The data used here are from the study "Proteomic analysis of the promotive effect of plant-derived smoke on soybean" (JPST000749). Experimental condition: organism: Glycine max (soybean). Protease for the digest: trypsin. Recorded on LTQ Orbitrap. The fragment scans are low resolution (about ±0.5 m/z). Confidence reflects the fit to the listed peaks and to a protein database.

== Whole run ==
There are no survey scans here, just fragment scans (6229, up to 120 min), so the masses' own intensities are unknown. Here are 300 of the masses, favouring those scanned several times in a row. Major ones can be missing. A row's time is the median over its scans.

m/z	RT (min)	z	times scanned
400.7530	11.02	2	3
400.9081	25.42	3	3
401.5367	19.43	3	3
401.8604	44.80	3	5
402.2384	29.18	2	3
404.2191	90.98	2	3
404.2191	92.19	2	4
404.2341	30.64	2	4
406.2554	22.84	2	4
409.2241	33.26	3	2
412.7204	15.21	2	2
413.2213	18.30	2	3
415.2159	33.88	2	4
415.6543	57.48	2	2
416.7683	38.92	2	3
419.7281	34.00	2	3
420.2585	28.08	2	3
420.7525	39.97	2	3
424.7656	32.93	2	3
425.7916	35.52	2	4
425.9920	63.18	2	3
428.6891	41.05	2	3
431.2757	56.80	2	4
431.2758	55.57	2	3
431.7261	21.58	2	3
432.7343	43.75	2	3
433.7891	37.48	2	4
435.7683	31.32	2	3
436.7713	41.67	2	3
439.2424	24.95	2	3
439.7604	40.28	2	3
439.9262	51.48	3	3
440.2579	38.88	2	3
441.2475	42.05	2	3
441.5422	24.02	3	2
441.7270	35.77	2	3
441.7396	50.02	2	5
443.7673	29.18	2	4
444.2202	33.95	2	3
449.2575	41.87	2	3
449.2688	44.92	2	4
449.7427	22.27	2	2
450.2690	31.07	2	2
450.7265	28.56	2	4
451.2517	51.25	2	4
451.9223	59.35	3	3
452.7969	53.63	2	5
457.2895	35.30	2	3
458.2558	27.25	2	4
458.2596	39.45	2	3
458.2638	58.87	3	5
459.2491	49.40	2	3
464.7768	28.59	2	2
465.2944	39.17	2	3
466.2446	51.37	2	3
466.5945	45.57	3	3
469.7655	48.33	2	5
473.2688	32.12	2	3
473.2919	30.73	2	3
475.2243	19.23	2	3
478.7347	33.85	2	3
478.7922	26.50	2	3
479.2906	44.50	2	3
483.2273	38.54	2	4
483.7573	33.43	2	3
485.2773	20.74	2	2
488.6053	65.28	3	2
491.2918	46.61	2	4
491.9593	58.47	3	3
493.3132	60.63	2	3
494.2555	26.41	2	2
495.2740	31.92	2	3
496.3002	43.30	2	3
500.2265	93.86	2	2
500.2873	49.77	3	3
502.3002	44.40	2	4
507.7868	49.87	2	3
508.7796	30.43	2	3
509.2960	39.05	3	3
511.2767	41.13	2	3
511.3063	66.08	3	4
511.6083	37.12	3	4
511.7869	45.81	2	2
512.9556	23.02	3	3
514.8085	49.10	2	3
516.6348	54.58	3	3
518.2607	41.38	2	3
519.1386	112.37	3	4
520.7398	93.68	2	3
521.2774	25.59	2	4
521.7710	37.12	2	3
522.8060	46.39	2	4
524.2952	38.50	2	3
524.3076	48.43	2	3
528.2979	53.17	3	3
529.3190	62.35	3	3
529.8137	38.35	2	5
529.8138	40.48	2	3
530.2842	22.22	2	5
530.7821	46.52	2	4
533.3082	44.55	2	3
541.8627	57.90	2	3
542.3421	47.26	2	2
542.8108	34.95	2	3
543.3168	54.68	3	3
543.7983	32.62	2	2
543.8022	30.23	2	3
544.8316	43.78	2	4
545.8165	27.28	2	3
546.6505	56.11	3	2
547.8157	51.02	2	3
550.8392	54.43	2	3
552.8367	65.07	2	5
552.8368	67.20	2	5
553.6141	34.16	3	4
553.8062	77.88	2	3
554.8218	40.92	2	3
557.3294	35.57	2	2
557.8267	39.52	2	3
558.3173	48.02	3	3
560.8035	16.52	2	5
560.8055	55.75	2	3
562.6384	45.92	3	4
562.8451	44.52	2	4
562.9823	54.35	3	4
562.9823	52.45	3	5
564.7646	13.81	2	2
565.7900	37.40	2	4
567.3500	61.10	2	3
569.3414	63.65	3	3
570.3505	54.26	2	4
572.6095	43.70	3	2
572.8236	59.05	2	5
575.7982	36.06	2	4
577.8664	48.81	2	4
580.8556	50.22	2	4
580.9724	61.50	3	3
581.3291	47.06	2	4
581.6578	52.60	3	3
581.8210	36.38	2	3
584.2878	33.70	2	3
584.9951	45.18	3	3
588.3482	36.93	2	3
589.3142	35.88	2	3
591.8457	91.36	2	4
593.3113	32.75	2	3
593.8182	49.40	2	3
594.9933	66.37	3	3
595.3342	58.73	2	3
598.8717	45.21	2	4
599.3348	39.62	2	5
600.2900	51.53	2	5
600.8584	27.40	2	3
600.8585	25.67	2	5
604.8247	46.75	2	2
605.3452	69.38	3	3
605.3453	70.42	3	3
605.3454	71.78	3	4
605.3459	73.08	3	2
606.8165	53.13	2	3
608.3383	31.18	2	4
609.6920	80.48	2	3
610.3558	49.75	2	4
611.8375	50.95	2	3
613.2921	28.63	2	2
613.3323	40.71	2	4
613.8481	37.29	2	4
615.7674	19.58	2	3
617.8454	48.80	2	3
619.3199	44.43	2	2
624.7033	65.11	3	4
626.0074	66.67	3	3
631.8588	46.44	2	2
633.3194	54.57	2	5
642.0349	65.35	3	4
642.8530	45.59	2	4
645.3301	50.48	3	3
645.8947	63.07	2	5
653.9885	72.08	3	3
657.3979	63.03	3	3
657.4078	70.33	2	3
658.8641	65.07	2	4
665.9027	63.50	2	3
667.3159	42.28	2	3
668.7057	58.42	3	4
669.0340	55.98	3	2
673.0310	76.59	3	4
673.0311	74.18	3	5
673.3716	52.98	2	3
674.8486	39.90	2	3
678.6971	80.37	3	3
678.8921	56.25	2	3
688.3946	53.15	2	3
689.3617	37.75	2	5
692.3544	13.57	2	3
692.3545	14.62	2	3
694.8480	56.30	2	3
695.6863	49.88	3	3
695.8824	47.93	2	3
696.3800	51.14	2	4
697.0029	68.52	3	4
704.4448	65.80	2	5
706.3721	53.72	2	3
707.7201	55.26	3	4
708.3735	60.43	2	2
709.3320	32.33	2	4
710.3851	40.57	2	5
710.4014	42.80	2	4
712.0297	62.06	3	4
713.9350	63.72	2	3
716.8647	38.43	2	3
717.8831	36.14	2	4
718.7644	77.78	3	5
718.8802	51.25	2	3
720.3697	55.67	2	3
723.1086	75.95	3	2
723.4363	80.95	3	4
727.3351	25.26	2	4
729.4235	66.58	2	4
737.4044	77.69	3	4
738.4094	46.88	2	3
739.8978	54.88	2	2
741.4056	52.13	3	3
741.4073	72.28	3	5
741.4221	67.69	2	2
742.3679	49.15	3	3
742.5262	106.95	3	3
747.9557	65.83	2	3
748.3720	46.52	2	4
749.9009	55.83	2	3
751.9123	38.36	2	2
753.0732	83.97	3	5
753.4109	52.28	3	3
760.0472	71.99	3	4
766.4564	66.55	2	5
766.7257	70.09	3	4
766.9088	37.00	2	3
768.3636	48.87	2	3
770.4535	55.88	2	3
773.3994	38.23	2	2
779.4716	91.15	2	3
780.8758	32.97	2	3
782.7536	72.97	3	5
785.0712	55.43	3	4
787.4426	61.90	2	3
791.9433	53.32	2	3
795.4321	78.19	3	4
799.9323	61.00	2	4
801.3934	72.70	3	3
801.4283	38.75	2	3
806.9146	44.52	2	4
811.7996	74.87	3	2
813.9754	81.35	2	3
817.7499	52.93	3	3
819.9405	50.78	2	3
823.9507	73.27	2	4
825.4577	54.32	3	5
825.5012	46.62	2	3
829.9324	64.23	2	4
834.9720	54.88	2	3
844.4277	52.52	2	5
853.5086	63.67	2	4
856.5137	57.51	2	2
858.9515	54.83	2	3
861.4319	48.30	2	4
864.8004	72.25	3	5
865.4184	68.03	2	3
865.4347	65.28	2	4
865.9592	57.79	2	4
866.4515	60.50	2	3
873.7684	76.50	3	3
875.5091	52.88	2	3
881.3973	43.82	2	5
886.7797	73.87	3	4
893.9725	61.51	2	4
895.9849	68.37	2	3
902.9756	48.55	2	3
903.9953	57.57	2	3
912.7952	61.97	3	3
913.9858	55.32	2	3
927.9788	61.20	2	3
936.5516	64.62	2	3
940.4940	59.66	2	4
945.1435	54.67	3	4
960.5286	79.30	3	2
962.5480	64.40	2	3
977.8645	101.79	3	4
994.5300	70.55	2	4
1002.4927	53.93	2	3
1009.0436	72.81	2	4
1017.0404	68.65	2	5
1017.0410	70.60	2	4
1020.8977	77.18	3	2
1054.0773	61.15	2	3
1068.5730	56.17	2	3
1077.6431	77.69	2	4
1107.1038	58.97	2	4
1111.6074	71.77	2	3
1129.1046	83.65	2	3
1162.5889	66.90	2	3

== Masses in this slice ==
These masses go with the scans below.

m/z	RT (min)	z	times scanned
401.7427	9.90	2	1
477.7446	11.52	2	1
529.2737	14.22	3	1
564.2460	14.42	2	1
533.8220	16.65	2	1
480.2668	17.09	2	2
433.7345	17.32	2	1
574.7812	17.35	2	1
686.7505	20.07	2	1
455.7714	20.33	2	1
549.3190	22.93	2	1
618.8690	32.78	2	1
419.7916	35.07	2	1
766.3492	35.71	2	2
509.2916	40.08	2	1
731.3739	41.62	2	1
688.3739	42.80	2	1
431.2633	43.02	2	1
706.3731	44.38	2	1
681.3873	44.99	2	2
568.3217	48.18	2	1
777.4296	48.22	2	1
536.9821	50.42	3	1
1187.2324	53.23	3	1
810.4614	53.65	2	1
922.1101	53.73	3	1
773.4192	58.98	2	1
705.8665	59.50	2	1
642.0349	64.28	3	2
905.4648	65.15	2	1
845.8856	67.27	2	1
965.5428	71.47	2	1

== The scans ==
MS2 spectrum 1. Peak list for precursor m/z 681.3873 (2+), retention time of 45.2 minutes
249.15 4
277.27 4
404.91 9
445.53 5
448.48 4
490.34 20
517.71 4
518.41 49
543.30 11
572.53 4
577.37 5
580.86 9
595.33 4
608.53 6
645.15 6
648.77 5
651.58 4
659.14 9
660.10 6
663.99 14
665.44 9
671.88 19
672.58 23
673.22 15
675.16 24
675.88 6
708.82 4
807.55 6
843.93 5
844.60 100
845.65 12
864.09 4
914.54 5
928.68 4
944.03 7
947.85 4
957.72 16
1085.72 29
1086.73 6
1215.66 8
Matched peaks: 448.48 [y4+] | 844.60 [y8+] | 957.72 [y9+] | 1085.72 [y11+] | 277.27 [b2+] | 518.41 [b5+] | 914.54 [b9+] | 1215.66 [b12+] | 249.15 [a2+] | 490.34 [a5+] | 543.30 [y11++ or y5-H2O+] | 672.58 [precursor-H2O++] | 845.65 [y8+ 13C] | 1086.73 [y11+ 13C]
Sequences that fit: {"LYGALPEGLTSLK": "90%"}

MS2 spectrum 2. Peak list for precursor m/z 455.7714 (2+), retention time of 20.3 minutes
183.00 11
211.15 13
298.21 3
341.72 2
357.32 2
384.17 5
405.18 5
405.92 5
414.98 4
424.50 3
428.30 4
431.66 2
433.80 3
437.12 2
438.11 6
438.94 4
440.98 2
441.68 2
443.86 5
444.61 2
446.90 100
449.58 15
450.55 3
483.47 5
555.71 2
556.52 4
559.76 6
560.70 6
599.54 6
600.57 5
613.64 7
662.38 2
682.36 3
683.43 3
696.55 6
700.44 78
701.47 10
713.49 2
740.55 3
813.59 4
Matched peaks: 556.52 [y5+] | 700.44 [y7+] | 813.59 [y8+] | 211.15 [b2+] | 298.21 [b3+] | 682.36 [y7-H2O+] | 183.00 [a2+] | 446.90 [precursor-H2O++] | 701.47 [y7+ 13C]
Sequences that fit: {"PLSGPVNVK": "98%"}

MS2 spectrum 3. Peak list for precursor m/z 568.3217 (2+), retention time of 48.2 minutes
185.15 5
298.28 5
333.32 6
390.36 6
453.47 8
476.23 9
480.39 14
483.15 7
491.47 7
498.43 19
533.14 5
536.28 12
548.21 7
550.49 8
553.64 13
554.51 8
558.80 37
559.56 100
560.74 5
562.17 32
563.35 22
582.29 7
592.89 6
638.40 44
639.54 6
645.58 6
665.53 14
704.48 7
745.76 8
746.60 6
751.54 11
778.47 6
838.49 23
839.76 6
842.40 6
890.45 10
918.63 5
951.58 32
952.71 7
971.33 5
Matched peaks: 333.32 [y3+] | 390.36 [y4+] | 491.47 [y5+] | 638.40 [y6+] | 751.54 [y7+] | 838.49 [y8+] | 951.58 [y9+] | 476.23 [y9++] | 185.15 [b2+] | 298.28 [b3+] | 498.43 [b5+] | 645.58 [b6+] | 918.63 [b9+] | 480.39 [b5-H2O+] | 559.56 [precursor-H2O++] | 639.54 [y6+ 13C] | 952.71 [y9+ 13C]
Sequences that fit: {"AILSLFTGDAK": "99%"}

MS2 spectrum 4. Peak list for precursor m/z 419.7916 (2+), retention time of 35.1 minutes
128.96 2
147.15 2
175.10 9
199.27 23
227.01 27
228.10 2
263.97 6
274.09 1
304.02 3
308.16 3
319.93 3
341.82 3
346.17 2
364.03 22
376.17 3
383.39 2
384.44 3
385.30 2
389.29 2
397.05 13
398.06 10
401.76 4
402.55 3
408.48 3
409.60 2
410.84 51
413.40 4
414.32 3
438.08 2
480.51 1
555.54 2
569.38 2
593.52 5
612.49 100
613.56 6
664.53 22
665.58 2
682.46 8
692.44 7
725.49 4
Matched peaks: 147.15 [y1+] | 612.49 [y6+] | 725.49 [y7+] | 227.01 [b2+] | 593.52 [b6+] | 692.44 [b7+] | 199.27 [a2+] | 664.53 [a7+] | 410.84 [precursor-H2O++] | 613.56 [y6+ 13C]
Sequences that fit: {"LIGPVLVK": "90%"}

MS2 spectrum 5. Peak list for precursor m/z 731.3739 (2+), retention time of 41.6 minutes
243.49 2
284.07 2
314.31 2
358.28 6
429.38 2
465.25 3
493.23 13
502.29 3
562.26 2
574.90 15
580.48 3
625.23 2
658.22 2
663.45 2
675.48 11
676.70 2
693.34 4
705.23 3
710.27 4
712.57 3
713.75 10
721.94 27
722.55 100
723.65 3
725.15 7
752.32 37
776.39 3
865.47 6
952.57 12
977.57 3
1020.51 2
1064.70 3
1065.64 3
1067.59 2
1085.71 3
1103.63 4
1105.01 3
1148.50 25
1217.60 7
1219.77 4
Matched peaks: 752.32 [y6+] | 865.47 [y7+] | 952.57 [y8+] | 1148.50 [y10+] | 574.90 [y10++] | 1219.77 [y11+] | 314.31 [b3+] | 710.27 [b7+] | 1067.59 [b10+] | 493.23 [b5-NH3+] | 693.34 [b7-NH3+] | 722.55 [precursor-H2O++]
Sequences that fit: {"QNAPVSLPMETFK": "99%"}

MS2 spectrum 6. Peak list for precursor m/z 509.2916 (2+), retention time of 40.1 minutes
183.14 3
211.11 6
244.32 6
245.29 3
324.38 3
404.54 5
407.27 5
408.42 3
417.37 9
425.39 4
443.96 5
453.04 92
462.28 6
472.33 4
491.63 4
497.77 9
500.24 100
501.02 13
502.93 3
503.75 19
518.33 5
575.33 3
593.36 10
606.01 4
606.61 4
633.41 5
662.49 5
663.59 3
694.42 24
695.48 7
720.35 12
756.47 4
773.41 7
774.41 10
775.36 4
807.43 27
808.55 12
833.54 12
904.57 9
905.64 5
Matched peaks: 244.32 [y2+] | 593.36 [y4+] | 694.42 [y5+] | 807.43 [y6+] | 904.57 [y7+] | 453.04 [y7++] | 211.11 [b2+] | 324.38 [b3+] | 425.39 [b4+] | 774.41 [b6+] | 575.33 [y4-H2O+] | 756.47 [b6-H2O+] | 183.14 [a2+] | 500.24 [precursor-H2O++] | 695.48 [y5+ 13C] | 775.36 [b6+ 13C] | 808.55 [y6+ 13C] | 905.64 [y7+ 13C]
Sequences that fit: {"LPITWYPK": "99%"}

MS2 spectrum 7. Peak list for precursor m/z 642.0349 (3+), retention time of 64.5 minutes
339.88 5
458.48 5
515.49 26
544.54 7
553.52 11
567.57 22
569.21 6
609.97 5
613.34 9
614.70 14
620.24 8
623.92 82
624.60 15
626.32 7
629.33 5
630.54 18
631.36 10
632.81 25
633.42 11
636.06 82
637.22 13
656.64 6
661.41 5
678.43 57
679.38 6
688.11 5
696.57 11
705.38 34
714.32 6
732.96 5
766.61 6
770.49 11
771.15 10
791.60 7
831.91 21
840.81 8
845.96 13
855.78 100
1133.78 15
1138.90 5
Matched peaks: 458.48 [y4+] | 515.49 [y5+] | 678.43 [y6+] | 339.88 [y6++] | 791.60 [y7+] | 656.64 [y12++] | 714.32 [y13++] | 770.49 [y14++] | 855.78 [y16++] | 613.34 [b6+] | 1133.78 [b11+] | 567.57 [b11++] | 623.92 [b12++] | 705.38 [b13++] | 840.81 [b16++] | 661.41 [y6-NH3+] | 696.57 [b13-H2O++] | 636.06 [precursor-H2O+++] | 679.38 [y6+ 13C]
Sequences that fit: {"TLGLLDVGHNLIYGTLPK": "99%"}

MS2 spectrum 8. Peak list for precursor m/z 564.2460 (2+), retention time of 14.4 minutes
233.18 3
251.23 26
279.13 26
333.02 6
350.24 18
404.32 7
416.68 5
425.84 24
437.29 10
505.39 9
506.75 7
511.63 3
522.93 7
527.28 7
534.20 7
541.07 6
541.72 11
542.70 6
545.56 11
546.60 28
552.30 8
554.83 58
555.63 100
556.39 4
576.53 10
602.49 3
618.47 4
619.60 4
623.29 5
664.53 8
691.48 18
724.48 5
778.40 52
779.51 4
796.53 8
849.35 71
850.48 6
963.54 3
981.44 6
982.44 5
Matched peaks: 404.32 [y4+] | 505.39 [y5+] | 576.53 [y6+] | 691.48 [y7+] | 778.40 [y8+] | 849.35 [y9+] | 506.75 [y10++] | 279.13 [b2+] | 350.24 [b3+] | 437.29 [b4+] | 552.30 [b5+] | 623.29 [b6+] | 724.48 [b7+] | 981.44 [b10+] | 534.20 [b5-H2O+] | 963.54 [b10-H2O+] | 251.23 [a2+] | 555.63 [precursor-H2O++] | 779.51 [y8+ 13C] | 850.48 [y9+ 13C]
Sequences that fit: {"DYASDATDAAK": "99%"}

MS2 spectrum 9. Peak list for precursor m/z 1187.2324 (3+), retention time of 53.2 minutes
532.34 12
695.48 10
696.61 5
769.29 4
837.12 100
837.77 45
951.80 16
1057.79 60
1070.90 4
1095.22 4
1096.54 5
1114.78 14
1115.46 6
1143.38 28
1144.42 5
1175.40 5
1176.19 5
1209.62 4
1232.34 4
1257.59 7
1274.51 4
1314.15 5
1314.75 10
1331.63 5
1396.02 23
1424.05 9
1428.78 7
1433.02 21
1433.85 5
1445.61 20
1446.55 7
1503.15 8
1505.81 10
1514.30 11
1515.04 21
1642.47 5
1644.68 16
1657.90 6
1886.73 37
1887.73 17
Matched peaks: 532.34 [y4+] | 695.48 [y5+] | 1096.54 [y10+] | 1209.62 [y11+] | 837.12 [y15++] | 951.80 [y18++] | 1057.79 [y20++] | 1114.78 [y21++] | 1314.75 [y25++] | 1396.02 [y26++] | 1445.61 [y27++] | 1503.15 [y28++] | 1642.47 [y30++] | 1095.22 [y30+++] | 769.29 [b6+] | 1274.51 [b10+] | 1331.63 [b11+] | 1070.90 [b19++] | 1433.02 [b27++] | 1515.04 [b28++] | 1644.68 [b30++] | 1428.78 [b12-H2O+] | 1424.05 [b27-H2O++] | 1505.81 [b28-H2O++] | 1143.38 [b9-H2O+ or y22++] | 696.61 [y5+ 13C]
Sequences that fit: {"IYDYDVYNDLGN[Deamidated]PDGGDPRPILGGSSIYPYPR": "80%"}

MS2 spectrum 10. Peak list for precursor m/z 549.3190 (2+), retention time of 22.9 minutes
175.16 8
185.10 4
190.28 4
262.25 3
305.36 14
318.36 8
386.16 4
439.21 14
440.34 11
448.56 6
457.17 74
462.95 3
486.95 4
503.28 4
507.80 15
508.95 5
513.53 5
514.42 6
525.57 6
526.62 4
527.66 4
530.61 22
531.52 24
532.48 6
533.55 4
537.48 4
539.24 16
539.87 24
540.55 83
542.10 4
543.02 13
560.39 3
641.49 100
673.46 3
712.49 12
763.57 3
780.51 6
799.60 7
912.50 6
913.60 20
Matched peaks: 318.36 [y3+] | 641.49 [y6+] | 712.49 [y7+] | 799.60 [y8+] | 913.60 [y9+] | 185.10 [b2+] | 386.16 [b4+] | 780.51 [b8+] | 439.21 [b5-H2O+] | 537.48 [b6-NH3+] | 763.57 [b8-NH3+] | 457.17 [y9++ or b5+] | 540.55 [precursor-H2O++]
Sequences that fit: {"LANSAPLINGK": "99%"}

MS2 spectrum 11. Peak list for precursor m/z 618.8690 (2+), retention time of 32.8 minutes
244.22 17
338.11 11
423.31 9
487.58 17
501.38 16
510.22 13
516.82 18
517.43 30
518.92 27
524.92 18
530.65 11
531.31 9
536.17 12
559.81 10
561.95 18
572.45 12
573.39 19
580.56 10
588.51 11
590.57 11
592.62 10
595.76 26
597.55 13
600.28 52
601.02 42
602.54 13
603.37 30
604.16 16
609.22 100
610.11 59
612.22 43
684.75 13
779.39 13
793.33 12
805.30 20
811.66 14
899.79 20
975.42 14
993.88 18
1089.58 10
Matched peaks: 244.22 [y2+] | 684.75 [y6+] | 899.79 [y8+] | 518.92 [y9++] | 993.88 [b9+]
Sequences that fit: {"SIHSQILTLPK": "98%"}

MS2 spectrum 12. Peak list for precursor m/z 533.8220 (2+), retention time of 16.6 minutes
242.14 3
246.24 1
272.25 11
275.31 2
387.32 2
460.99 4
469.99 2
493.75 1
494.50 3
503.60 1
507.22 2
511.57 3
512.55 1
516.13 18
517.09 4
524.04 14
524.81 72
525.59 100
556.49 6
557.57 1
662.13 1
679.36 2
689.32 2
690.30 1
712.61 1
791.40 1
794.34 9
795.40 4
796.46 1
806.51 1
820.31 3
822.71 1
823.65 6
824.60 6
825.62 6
Matched peaks: 556.49 [y6+] | 511.57 [b4+] | 823.65 [b8+] | 494.50 [b4-NH3+] | 524.81 [precursor-H2O++] | 557.57 [y6+ 13C]
Sequences that fit: {"QLLRPGTGPK": "90%"}

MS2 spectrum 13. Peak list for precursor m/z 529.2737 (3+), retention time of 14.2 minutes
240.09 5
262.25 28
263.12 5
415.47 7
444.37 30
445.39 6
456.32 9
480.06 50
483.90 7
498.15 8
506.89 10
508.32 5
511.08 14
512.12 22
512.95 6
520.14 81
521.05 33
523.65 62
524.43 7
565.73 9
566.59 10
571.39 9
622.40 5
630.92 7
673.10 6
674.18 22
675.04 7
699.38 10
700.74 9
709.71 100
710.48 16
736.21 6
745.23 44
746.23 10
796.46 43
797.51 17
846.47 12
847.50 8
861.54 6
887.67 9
Matched peaks: 887.67 [y8+] | 444.37 [y8++] | 508.32 [y9++] | 565.73 [y10++] | 674.18 [y12++] | 709.71 [y13++] | 745.23 [y14++] | 240.09 [b3+] | 456.32 [b5+] | 571.39 [b6+] | 699.38 [b7+] | 796.46 [b8+] | 523.65 [precursor-H2O+++] | 797.51 [b8+ 13C]
Sequences that fit: {"PAASEDKPSVEVQTK": "99%"}

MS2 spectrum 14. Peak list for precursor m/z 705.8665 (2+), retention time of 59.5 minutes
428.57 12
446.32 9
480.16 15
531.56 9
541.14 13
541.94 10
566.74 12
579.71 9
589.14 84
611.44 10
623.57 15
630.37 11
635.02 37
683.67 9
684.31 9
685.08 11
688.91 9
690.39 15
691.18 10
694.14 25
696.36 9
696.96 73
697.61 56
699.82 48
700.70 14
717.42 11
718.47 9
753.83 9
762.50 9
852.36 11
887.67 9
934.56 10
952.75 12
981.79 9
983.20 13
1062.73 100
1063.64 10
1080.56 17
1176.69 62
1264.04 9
Matched peaks: 630.37 [y6+] | 717.42 [y7+] | 1062.73 [y10+] | 1176.69 [y11+] | 589.14 [y11++] | 694.14 [b6+] | 852.36 [b8+] | 1080.56 [b10+] | 446.32 [y4+ or b4+] | 696.96 [precursor-H2O++] | 1063.64 [y10+ 13C]
Sequences that fit: {"SFNPFTSALDALK": "99%"}

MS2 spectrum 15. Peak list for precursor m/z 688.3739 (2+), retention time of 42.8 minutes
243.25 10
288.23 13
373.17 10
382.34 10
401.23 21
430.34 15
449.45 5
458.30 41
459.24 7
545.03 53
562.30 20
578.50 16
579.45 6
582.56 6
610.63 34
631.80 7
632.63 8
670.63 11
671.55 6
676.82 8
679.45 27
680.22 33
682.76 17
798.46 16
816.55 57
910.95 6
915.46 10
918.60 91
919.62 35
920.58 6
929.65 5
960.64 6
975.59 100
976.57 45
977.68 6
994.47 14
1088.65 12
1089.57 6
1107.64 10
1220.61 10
Matched peaks: 382.34 [y3+] | 578.50 [y5+] | 918.60 [y8+] | 975.59 [y9+] | 1088.65 [y10+] | 545.03 [y10++] | 610.63 [y11++] | 288.23 [b3+] | 401.23 [b4+] | 458.30 [b5+] | 798.46 [b8+] | 994.47 [b10+] | 1107.64 [b11+] | 1220.61 [b12+] | 373.17 [a4+] | 430.34 [a5+] | 679.45 [precursor-H2O++] | 459.24 [b5+ 13C] | 579.45 [y5+ 13C] | 919.62 [y8+ 13C] | 976.57 [y9+ 13C]
Sequences that fit: {"GVMLGPDQPVILH": "65%", "GVMLGPDQPVIIH": "35%"}

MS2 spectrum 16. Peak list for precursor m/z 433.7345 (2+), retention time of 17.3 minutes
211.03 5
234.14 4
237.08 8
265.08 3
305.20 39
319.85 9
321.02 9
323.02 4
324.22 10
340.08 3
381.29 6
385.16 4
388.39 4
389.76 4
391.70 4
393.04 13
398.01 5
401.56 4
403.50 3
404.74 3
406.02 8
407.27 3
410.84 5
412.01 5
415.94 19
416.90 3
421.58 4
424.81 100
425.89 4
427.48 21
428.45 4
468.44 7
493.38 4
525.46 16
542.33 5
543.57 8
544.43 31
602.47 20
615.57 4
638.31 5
Matched peaks: 234.14 [y2+] | 305.20 [y3+] | 468.44 [y4+] | 525.46 [y5+] | 638.31 [y6+] | 319.85 [y6++] | 324.22 [b3-H2O+] | 381.29 [b4-H2O+] | 544.43 [b5-H2O+] | 424.81 [precursor-H2O++]
Sequences that fit: {"EVLGYASK": "99%"}

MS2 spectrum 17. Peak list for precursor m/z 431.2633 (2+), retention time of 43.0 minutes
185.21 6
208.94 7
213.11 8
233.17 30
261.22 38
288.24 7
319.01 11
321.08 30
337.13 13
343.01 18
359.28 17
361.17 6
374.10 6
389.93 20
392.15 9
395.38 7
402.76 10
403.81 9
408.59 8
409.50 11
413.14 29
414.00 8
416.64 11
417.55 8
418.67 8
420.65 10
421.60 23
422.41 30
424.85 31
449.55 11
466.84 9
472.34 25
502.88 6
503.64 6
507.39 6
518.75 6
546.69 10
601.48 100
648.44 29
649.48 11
Matched peaks: 288.24 [y2+] | 359.28 [y3+] | 472.34 [y4+] | 601.48 [y5+] | 261.22 [b2+] | 233.17 [a2+] | 422.41 [precursor-H2O++]
Sequences that fit: {"LFEIALR": "55%", "FLELALR": "30%"}

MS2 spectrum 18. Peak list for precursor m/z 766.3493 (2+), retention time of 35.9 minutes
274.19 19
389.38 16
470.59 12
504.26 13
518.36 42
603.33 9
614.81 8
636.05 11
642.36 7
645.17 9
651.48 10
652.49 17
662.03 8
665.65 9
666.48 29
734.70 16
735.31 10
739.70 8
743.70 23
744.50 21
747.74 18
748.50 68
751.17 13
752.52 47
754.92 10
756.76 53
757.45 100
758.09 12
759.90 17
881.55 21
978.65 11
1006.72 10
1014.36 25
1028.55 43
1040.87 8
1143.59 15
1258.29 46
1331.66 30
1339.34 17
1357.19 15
Matched peaks: 274.19 [y2+] | 389.38 [y3+] | 518.36 [y4+] | 752.52 [y6+] | 881.55 [y7+] | 1028.55 [y8+] | 1331.66 [y11+] | 666.48 [y11++] | 504.26 [b5+] | 651.48 [b6+] | 1014.36 [b9+] | 1143.59 [b10+] | 735.31 [y6-NH3+] | 757.45 [precursor-H2O++]
Sequences that fit: {"VTSSEFESFEDVR": "99%"}

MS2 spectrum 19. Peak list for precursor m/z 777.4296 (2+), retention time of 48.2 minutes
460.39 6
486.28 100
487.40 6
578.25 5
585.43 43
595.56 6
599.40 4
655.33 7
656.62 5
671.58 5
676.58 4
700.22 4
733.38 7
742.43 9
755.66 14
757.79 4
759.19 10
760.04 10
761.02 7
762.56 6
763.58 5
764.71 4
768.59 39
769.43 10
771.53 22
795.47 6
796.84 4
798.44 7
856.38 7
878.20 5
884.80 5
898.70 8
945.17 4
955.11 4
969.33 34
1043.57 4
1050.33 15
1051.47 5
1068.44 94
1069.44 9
Matched peaks: 585.43 [y5+] | 1068.44 [y10+] | 599.40 [b6+] | 898.70 [b9+] | 969.33 [b10+] | 486.28 [y4+ or b5+] | 768.59 [precursor-H2O++] | 1069.44 [y10+ 13C]
Sequences that fit: {"SVADIIAVEAVPVDR": "95%"}

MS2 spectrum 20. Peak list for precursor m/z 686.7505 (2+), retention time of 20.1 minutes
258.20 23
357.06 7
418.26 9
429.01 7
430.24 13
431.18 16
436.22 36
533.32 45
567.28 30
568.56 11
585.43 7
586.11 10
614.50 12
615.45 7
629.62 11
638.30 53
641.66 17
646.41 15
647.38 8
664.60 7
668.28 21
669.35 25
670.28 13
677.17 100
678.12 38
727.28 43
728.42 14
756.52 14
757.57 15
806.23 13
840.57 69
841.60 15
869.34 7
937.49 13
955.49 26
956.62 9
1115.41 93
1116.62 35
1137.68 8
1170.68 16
Matched peaks: 436.22 [y3+] | 567.28 [y4+] | 727.28 [y5+] | 840.57 [y6+] | 955.49 [y7+] | 1115.41 [y8+] | 638.30 [y9++] | 258.20 [b2+] | 418.26 [b3+] | 533.32 [b4+] | 646.41 [b5+] | 806.23 [b6+] | 937.49 [b7+ or y7-H2O+] | 647.38 [b5+ 13C] | 728.42 [y5+ 13C] | 841.60 [y6+ 13C] | 956.62 [y7+ 13C]
Sequences that fit: {"PC[Carbamidomethyl]C[Carbamidomethyl]DLC[Carbamidomethyl]MC[Carbamidomethyl]TR": "99%"}

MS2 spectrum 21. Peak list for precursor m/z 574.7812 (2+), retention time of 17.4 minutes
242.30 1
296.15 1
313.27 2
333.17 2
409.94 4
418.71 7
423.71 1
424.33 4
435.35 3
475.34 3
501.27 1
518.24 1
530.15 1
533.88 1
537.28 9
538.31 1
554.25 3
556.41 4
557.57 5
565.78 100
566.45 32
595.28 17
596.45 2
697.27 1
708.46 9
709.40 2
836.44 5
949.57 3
Matched peaks: 435.35 [y3+] | 595.28 [y4+] | 708.46 [y5+] | 836.44 [y6+] | 418.71 [y6++] | 949.57 [y7+] | 475.34 [y7++] | 313.27 [b3+] | 424.33 [b4-NH3+] | 537.28 [b5-NH3+] | 565.78 [precursor-H2O++] | 538.31 [b5-NH3+ 13C] | 596.45 [y4+ 13C] | 709.40 [y5+ 13C]
Sequences that fit: {"QAIQIC[Carbamidomethyl]C[Carbamidomethyl]QK": "99%"}

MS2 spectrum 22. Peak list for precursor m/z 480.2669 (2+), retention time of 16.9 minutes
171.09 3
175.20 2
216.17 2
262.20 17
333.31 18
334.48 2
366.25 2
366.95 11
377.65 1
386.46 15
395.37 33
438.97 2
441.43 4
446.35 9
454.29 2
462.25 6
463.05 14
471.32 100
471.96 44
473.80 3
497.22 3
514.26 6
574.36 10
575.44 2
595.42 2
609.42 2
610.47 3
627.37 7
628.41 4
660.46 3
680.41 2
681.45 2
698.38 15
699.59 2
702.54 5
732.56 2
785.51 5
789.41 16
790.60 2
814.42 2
Matched peaks: 175.20 [y1+] | 262.20 [y2+] | 333.31 [y3+] | 446.35 [y4+] | 574.36 [y5+] | 702.54 [y6+] | 789.41 [y7+] | 395.37 [y7++] | 171.09 [b2+] | 514.26 [b5+] | 627.37 [b6+] | 698.38 [b7+] | 785.51 [b8+] | 497.22 [b5-NH3+] | 609.42 [b6-H2O+] | 610.47 [b6-NH3+] | 680.41 [b7-H2O+] | 681.45 [b7-NH3+] | 386.46 [y7-H2O++ or b4+] | 471.32 [precursor-H2O++] | 575.44 [y5+ 13C] | 790.60 [y7+ 13C]
Sequences that fit: {"GLSQQLASR": "99%"}

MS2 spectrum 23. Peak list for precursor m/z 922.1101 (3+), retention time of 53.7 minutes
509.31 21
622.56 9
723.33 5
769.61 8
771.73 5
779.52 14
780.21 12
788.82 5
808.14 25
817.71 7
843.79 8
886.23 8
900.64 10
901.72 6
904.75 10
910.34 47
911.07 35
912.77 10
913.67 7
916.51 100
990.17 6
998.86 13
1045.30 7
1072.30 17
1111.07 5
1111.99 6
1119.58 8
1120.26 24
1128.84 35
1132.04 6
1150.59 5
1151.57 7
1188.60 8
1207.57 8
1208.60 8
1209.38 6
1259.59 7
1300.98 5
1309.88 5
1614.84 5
Matched peaks: 509.31 [y4+] | 622.56 [y5+] | 769.61 [y6+] | 916.51 [y7+] | 1188.60 [y10+] | 779.52 [y14++] | 1614.84 [y15+] | 808.14 [y15++] | 843.79 [y16++] | 900.64 [y17++] | 1045.30 [y20++] | 1150.59 [b12+] | 1207.57 [b13+] | 788.82 [b17++] | 817.71 [b18++] | 998.86 [b21++] | 1072.30 [b22++] | 1128.84 [b23++] | 1309.88 [b26++] | 1119.58 [b23-H2O++]
Sequences that fit: {"HTGPGILSMANAGPGTNGSQFFIC[Carbamidomethyl]TTK": "99%"}

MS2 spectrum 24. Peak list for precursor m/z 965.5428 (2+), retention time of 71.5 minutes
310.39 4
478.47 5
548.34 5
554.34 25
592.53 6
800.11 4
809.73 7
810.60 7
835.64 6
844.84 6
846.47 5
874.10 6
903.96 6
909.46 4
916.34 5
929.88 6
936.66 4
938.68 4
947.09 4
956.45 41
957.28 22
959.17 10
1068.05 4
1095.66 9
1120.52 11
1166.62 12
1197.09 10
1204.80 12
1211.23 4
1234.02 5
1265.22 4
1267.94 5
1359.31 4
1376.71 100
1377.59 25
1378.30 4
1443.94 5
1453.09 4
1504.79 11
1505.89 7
Matched peaks: 478.47 [y4+] | 592.53 [y5+] | 1095.66 [y10+] | 548.34 [y10++] | 1166.62 [y11+] | 1376.71 [y13+] | 1504.79 [y14+] | 809.73 [y15++] | 554.34 [b6+] | 835.64 [b9+] | 936.66 [b10+] | 1120.52 [b12+] | 1267.94 [b13+] | 1453.09 [b15+] | 956.45 [precursor-H2O++] | 1377.59 [y13+ 13C] | 1505.89 [y14+ 13C]
Sequences that fit: {"AGLALQPIATALFANSPFK": "99%"}

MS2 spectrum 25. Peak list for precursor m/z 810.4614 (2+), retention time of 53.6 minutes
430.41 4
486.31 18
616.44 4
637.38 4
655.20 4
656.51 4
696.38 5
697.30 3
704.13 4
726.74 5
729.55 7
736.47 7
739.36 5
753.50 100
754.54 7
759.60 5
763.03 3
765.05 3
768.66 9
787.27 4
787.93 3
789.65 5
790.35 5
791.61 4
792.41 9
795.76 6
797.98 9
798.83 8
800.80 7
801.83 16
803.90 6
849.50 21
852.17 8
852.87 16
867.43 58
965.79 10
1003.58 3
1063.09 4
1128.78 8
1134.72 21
Matched peaks: 486.31 [y4+] | 656.51 [y6+] | 753.50 [y7+] | 852.87 [y8+] | 965.79 [y9+] | 1128.78 [y10+] | 655.20 [b6+] | 768.66 [b7+] | 867.43 [b8+] | 1134.72 [b11+] | 736.47 [y7-NH3+] | 637.38 [b6-H2O+] | 849.50 [b8-H2O+] | 801.83 [precursor-H2O++] | 754.54 [y7+ 13C]
Sequences that fit: {"AGLSYYIVPAVPLTR": "90%"}

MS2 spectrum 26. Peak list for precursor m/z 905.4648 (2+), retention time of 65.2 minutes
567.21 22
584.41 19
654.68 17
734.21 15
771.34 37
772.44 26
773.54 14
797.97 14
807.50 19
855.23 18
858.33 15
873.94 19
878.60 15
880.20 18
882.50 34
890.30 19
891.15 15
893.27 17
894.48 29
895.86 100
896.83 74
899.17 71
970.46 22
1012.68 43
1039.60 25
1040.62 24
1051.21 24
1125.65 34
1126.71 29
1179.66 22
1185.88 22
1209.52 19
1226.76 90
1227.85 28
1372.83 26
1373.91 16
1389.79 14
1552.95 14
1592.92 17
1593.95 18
Matched peaks: 771.34 [y7+] | 899.17 [y8+] | 1012.68 [y9+] | 1125.65 [y10+] | 1226.76 [y11+] | 1552.95 [y14+] | 584.41 [b5+] | 1039.60 [b9+] | 1372.83 [b12+] | 1592.92 [b14+] | 882.50 [y8-NH3+] | 894.48 [b8-NH3+] | 567.21 [y5+ or b5-NH3+] | 1126.71 [y10+ 13C] | 1227.85 [y11+ 13C] | 1373.91 [b12+ 13C] | 1593.95 [b14+ 13C]
Sequences that fit: {"PC[Carbamidomethyl]NLVTLLQGFEGYAK": "99%"}

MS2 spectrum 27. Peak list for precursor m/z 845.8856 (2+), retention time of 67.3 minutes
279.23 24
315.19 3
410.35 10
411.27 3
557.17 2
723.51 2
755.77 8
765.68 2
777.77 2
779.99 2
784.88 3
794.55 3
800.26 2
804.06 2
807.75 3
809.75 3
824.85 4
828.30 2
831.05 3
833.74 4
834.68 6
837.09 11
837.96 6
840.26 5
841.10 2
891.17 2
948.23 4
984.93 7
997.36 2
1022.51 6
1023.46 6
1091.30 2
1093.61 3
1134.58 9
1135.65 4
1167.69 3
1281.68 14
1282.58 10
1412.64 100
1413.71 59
Matched peaks: 279.23 [y2+] | 410.35 [y3+] | 557.17 [y4+] | 1134.58 [b9+] | 1281.68 [b10+] | 1412.64 [b11+] | 837.09 [precursor-H2O++] | 411.27 [y3+ 13C] | 1135.65 [b9+ 13C] | 1282.58 [b10+ 13C] | 1413.71 [b11+ 13C]
Sequences that fit: {"LFMLDYHDVFMPY": "60%"}

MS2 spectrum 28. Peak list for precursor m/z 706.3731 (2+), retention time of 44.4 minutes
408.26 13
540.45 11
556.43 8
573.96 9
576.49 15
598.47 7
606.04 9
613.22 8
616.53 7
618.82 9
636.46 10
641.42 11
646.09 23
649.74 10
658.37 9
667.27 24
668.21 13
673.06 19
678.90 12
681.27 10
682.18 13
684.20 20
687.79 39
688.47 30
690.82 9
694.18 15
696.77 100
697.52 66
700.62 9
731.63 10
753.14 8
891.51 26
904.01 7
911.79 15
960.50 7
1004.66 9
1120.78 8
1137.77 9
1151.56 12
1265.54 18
Matched peaks: 731.63 [y7+] | 891.51 [y8+] | 1004.66 [y9+] | 1151.56 [y10+] | 576.49 [y10++] | 408.26 [b3+] | 681.27 [b5+] | 1137.77 [b10+] | 1265.54 [b11+] | 1120.78 [b10-NH3+]
Sequences that fit: {"FLFIC[Carbamidomethyl]GSNVVQK": "99%"}

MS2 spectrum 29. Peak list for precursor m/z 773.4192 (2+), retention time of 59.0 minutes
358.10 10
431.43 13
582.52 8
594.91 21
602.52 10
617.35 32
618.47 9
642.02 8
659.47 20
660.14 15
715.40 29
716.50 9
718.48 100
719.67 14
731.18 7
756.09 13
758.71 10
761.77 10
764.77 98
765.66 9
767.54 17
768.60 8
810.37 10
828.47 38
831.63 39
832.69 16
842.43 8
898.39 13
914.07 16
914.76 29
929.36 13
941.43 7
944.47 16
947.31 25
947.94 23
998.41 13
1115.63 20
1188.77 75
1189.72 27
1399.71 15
Matched peaks: 431.43 [y4+] | 617.35 [y5+] | 718.48 [y6+] | 831.63 [y7+] | 944.47 [y8+] | 1188.77 [y10+] | 594.91 [y10++] | 659.47 [y11++] | 358.10 [b3+] | 602.52 [b5+] | 715.40 [b6+] | 828.47 [b7+] | 929.36 [b8+] | 1115.63 [b9+] | 1399.71 [b12+] | 810.37 [b7-H2O+] | 764.77 [precursor-H2O++] | 618.47 [y5+ 13C] | 716.50 [b6+ 13C] | 719.67 [y6+ 13C] | 832.69 [y7+ 13C] | 1189.72 [y10+ 13C]
Sequences that fit: {"LDEPFLLTWNGIK": "98%"}

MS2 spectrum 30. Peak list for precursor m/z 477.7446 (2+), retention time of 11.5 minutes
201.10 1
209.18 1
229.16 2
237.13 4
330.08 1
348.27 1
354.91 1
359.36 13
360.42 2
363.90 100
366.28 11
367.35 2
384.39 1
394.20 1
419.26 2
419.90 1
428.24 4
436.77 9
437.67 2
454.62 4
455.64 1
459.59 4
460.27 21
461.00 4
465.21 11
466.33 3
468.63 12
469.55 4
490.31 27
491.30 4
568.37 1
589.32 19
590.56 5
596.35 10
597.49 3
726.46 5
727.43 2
Matched peaks: 359.36 [y3+] | 490.31 [y4+] | 589.32 [y5+] | 726.46 [y6+] | 363.90 [y6++] | 428.24 [y7++] | 366.28 [b3+] | 465.21 [b4+] | 596.35 [b5+] | 419.26 [y7-H2O++] | 468.63 [precursor-H2O++] | 360.42 [y3+ 13C] | 367.35 [b3+ 13C] | 466.33 [b4+ 13C] | 491.30 [y4+ 13C] | 597.49 [b5+ 13C] | 727.43 [y6+ 13C]
Sequences that fit: {"VEHVMPSR": "99%"}

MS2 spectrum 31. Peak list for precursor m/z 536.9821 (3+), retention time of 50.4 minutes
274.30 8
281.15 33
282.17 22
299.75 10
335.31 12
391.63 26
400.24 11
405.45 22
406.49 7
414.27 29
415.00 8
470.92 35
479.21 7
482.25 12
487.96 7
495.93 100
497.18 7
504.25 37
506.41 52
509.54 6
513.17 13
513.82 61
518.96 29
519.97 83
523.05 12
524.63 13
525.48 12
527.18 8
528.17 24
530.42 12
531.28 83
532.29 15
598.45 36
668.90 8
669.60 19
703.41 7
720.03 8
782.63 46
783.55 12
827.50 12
Matched peaks: 598.45 [y6+] | 299.75 [y6++] | 669.60 [y7+] | 335.31 [y7++] | 782.63 [y8+] | 720.03 [y14++] | 400.24 [b4+] | 827.50 [b8+] | 414.27 [b8++] | 470.92 [b9++] | 506.41 [b10++] | 703.41 [b14++] | 482.25 [b5-NH3+] | 405.45 [b8-H2O++] | 531.28 [precursor-H2O+++] | 783.55 [y8+ 13C]
Sequences that fit: {"AVDNVNTIIAPALIGK": "90%"}

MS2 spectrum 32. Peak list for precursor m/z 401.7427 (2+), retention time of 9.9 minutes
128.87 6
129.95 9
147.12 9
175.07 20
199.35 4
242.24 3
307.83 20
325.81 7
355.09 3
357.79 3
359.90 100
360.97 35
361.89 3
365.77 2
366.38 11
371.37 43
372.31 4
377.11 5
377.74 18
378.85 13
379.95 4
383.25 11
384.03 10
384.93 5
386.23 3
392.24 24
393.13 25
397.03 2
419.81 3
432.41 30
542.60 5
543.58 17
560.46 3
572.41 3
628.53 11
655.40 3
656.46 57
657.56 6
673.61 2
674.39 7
Matched peaks: 432.41 [y4+] | 242.24 [b2+] | 371.37 [b3+] | 628.53 [b6+] | 393.13 [precursor-H2O++] | 372.31 [b3+ 13C]
Sequences that fit: {"KIETVGR": "30%"}

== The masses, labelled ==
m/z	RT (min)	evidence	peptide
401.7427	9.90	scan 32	KIETVGR (only a guess)
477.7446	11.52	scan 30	VEHVMPSR
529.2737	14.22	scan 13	PAASEDKPSVEVQTK
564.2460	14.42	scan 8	DYASDATDAAK
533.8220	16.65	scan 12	QLLRPGTGPK
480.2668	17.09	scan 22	GLSQQLASR
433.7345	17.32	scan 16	EVLGYASK
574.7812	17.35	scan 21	QAIQIC[Carbamidomethyl]C[Carbamidomethyl]QK
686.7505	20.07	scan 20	PC[Carbamidomethyl]C[Carbamidomethyl]DLC[Carbamidomethyl]MC[Carbamidomethyl]TR
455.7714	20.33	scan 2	PLSGPVNVK
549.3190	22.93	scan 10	LANSAPLINGK
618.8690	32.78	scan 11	SIHSQILTLPK
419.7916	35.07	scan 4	LIGPVLVK
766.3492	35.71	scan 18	VTSSEFESFEDVR
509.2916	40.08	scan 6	LPITWYPK
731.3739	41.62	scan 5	QNAPVSLPMETFK
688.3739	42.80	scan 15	GVMLGPDQPVILH (I or L uncertain)
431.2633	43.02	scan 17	LFEIALR (uncertain)
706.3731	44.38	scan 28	FLFIC[Carbamidomethyl]GSNVVQK
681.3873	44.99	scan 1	LYGALPEGLTSLK
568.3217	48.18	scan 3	AILSLFTGDAK
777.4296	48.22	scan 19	SVADIIAVEAVPVDR
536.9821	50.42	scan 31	AVDNVNTIIAPALIGK
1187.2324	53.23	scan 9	IYDYDVYNDLGN[Deamidated]PDGGDPRPILGGSSIYPYPR (uncertain)
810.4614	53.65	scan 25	AGLSYYIVPAVPLTR
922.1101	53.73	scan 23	HTGPGILSMANAGPGTNGSQFFIC[Carbamidomethyl]TTK
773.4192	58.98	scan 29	LDEPFLLTWNGIK
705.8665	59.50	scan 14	SFNPFTSALDALK
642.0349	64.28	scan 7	TLGLLDVGHNLIYGTLPK
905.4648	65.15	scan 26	PC[Carbamidomethyl]NLVTLLQGFEGYAK
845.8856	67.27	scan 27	LFMLDYHDVFMPY (uncertain)
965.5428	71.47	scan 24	AGLALQPIATALFANSPFK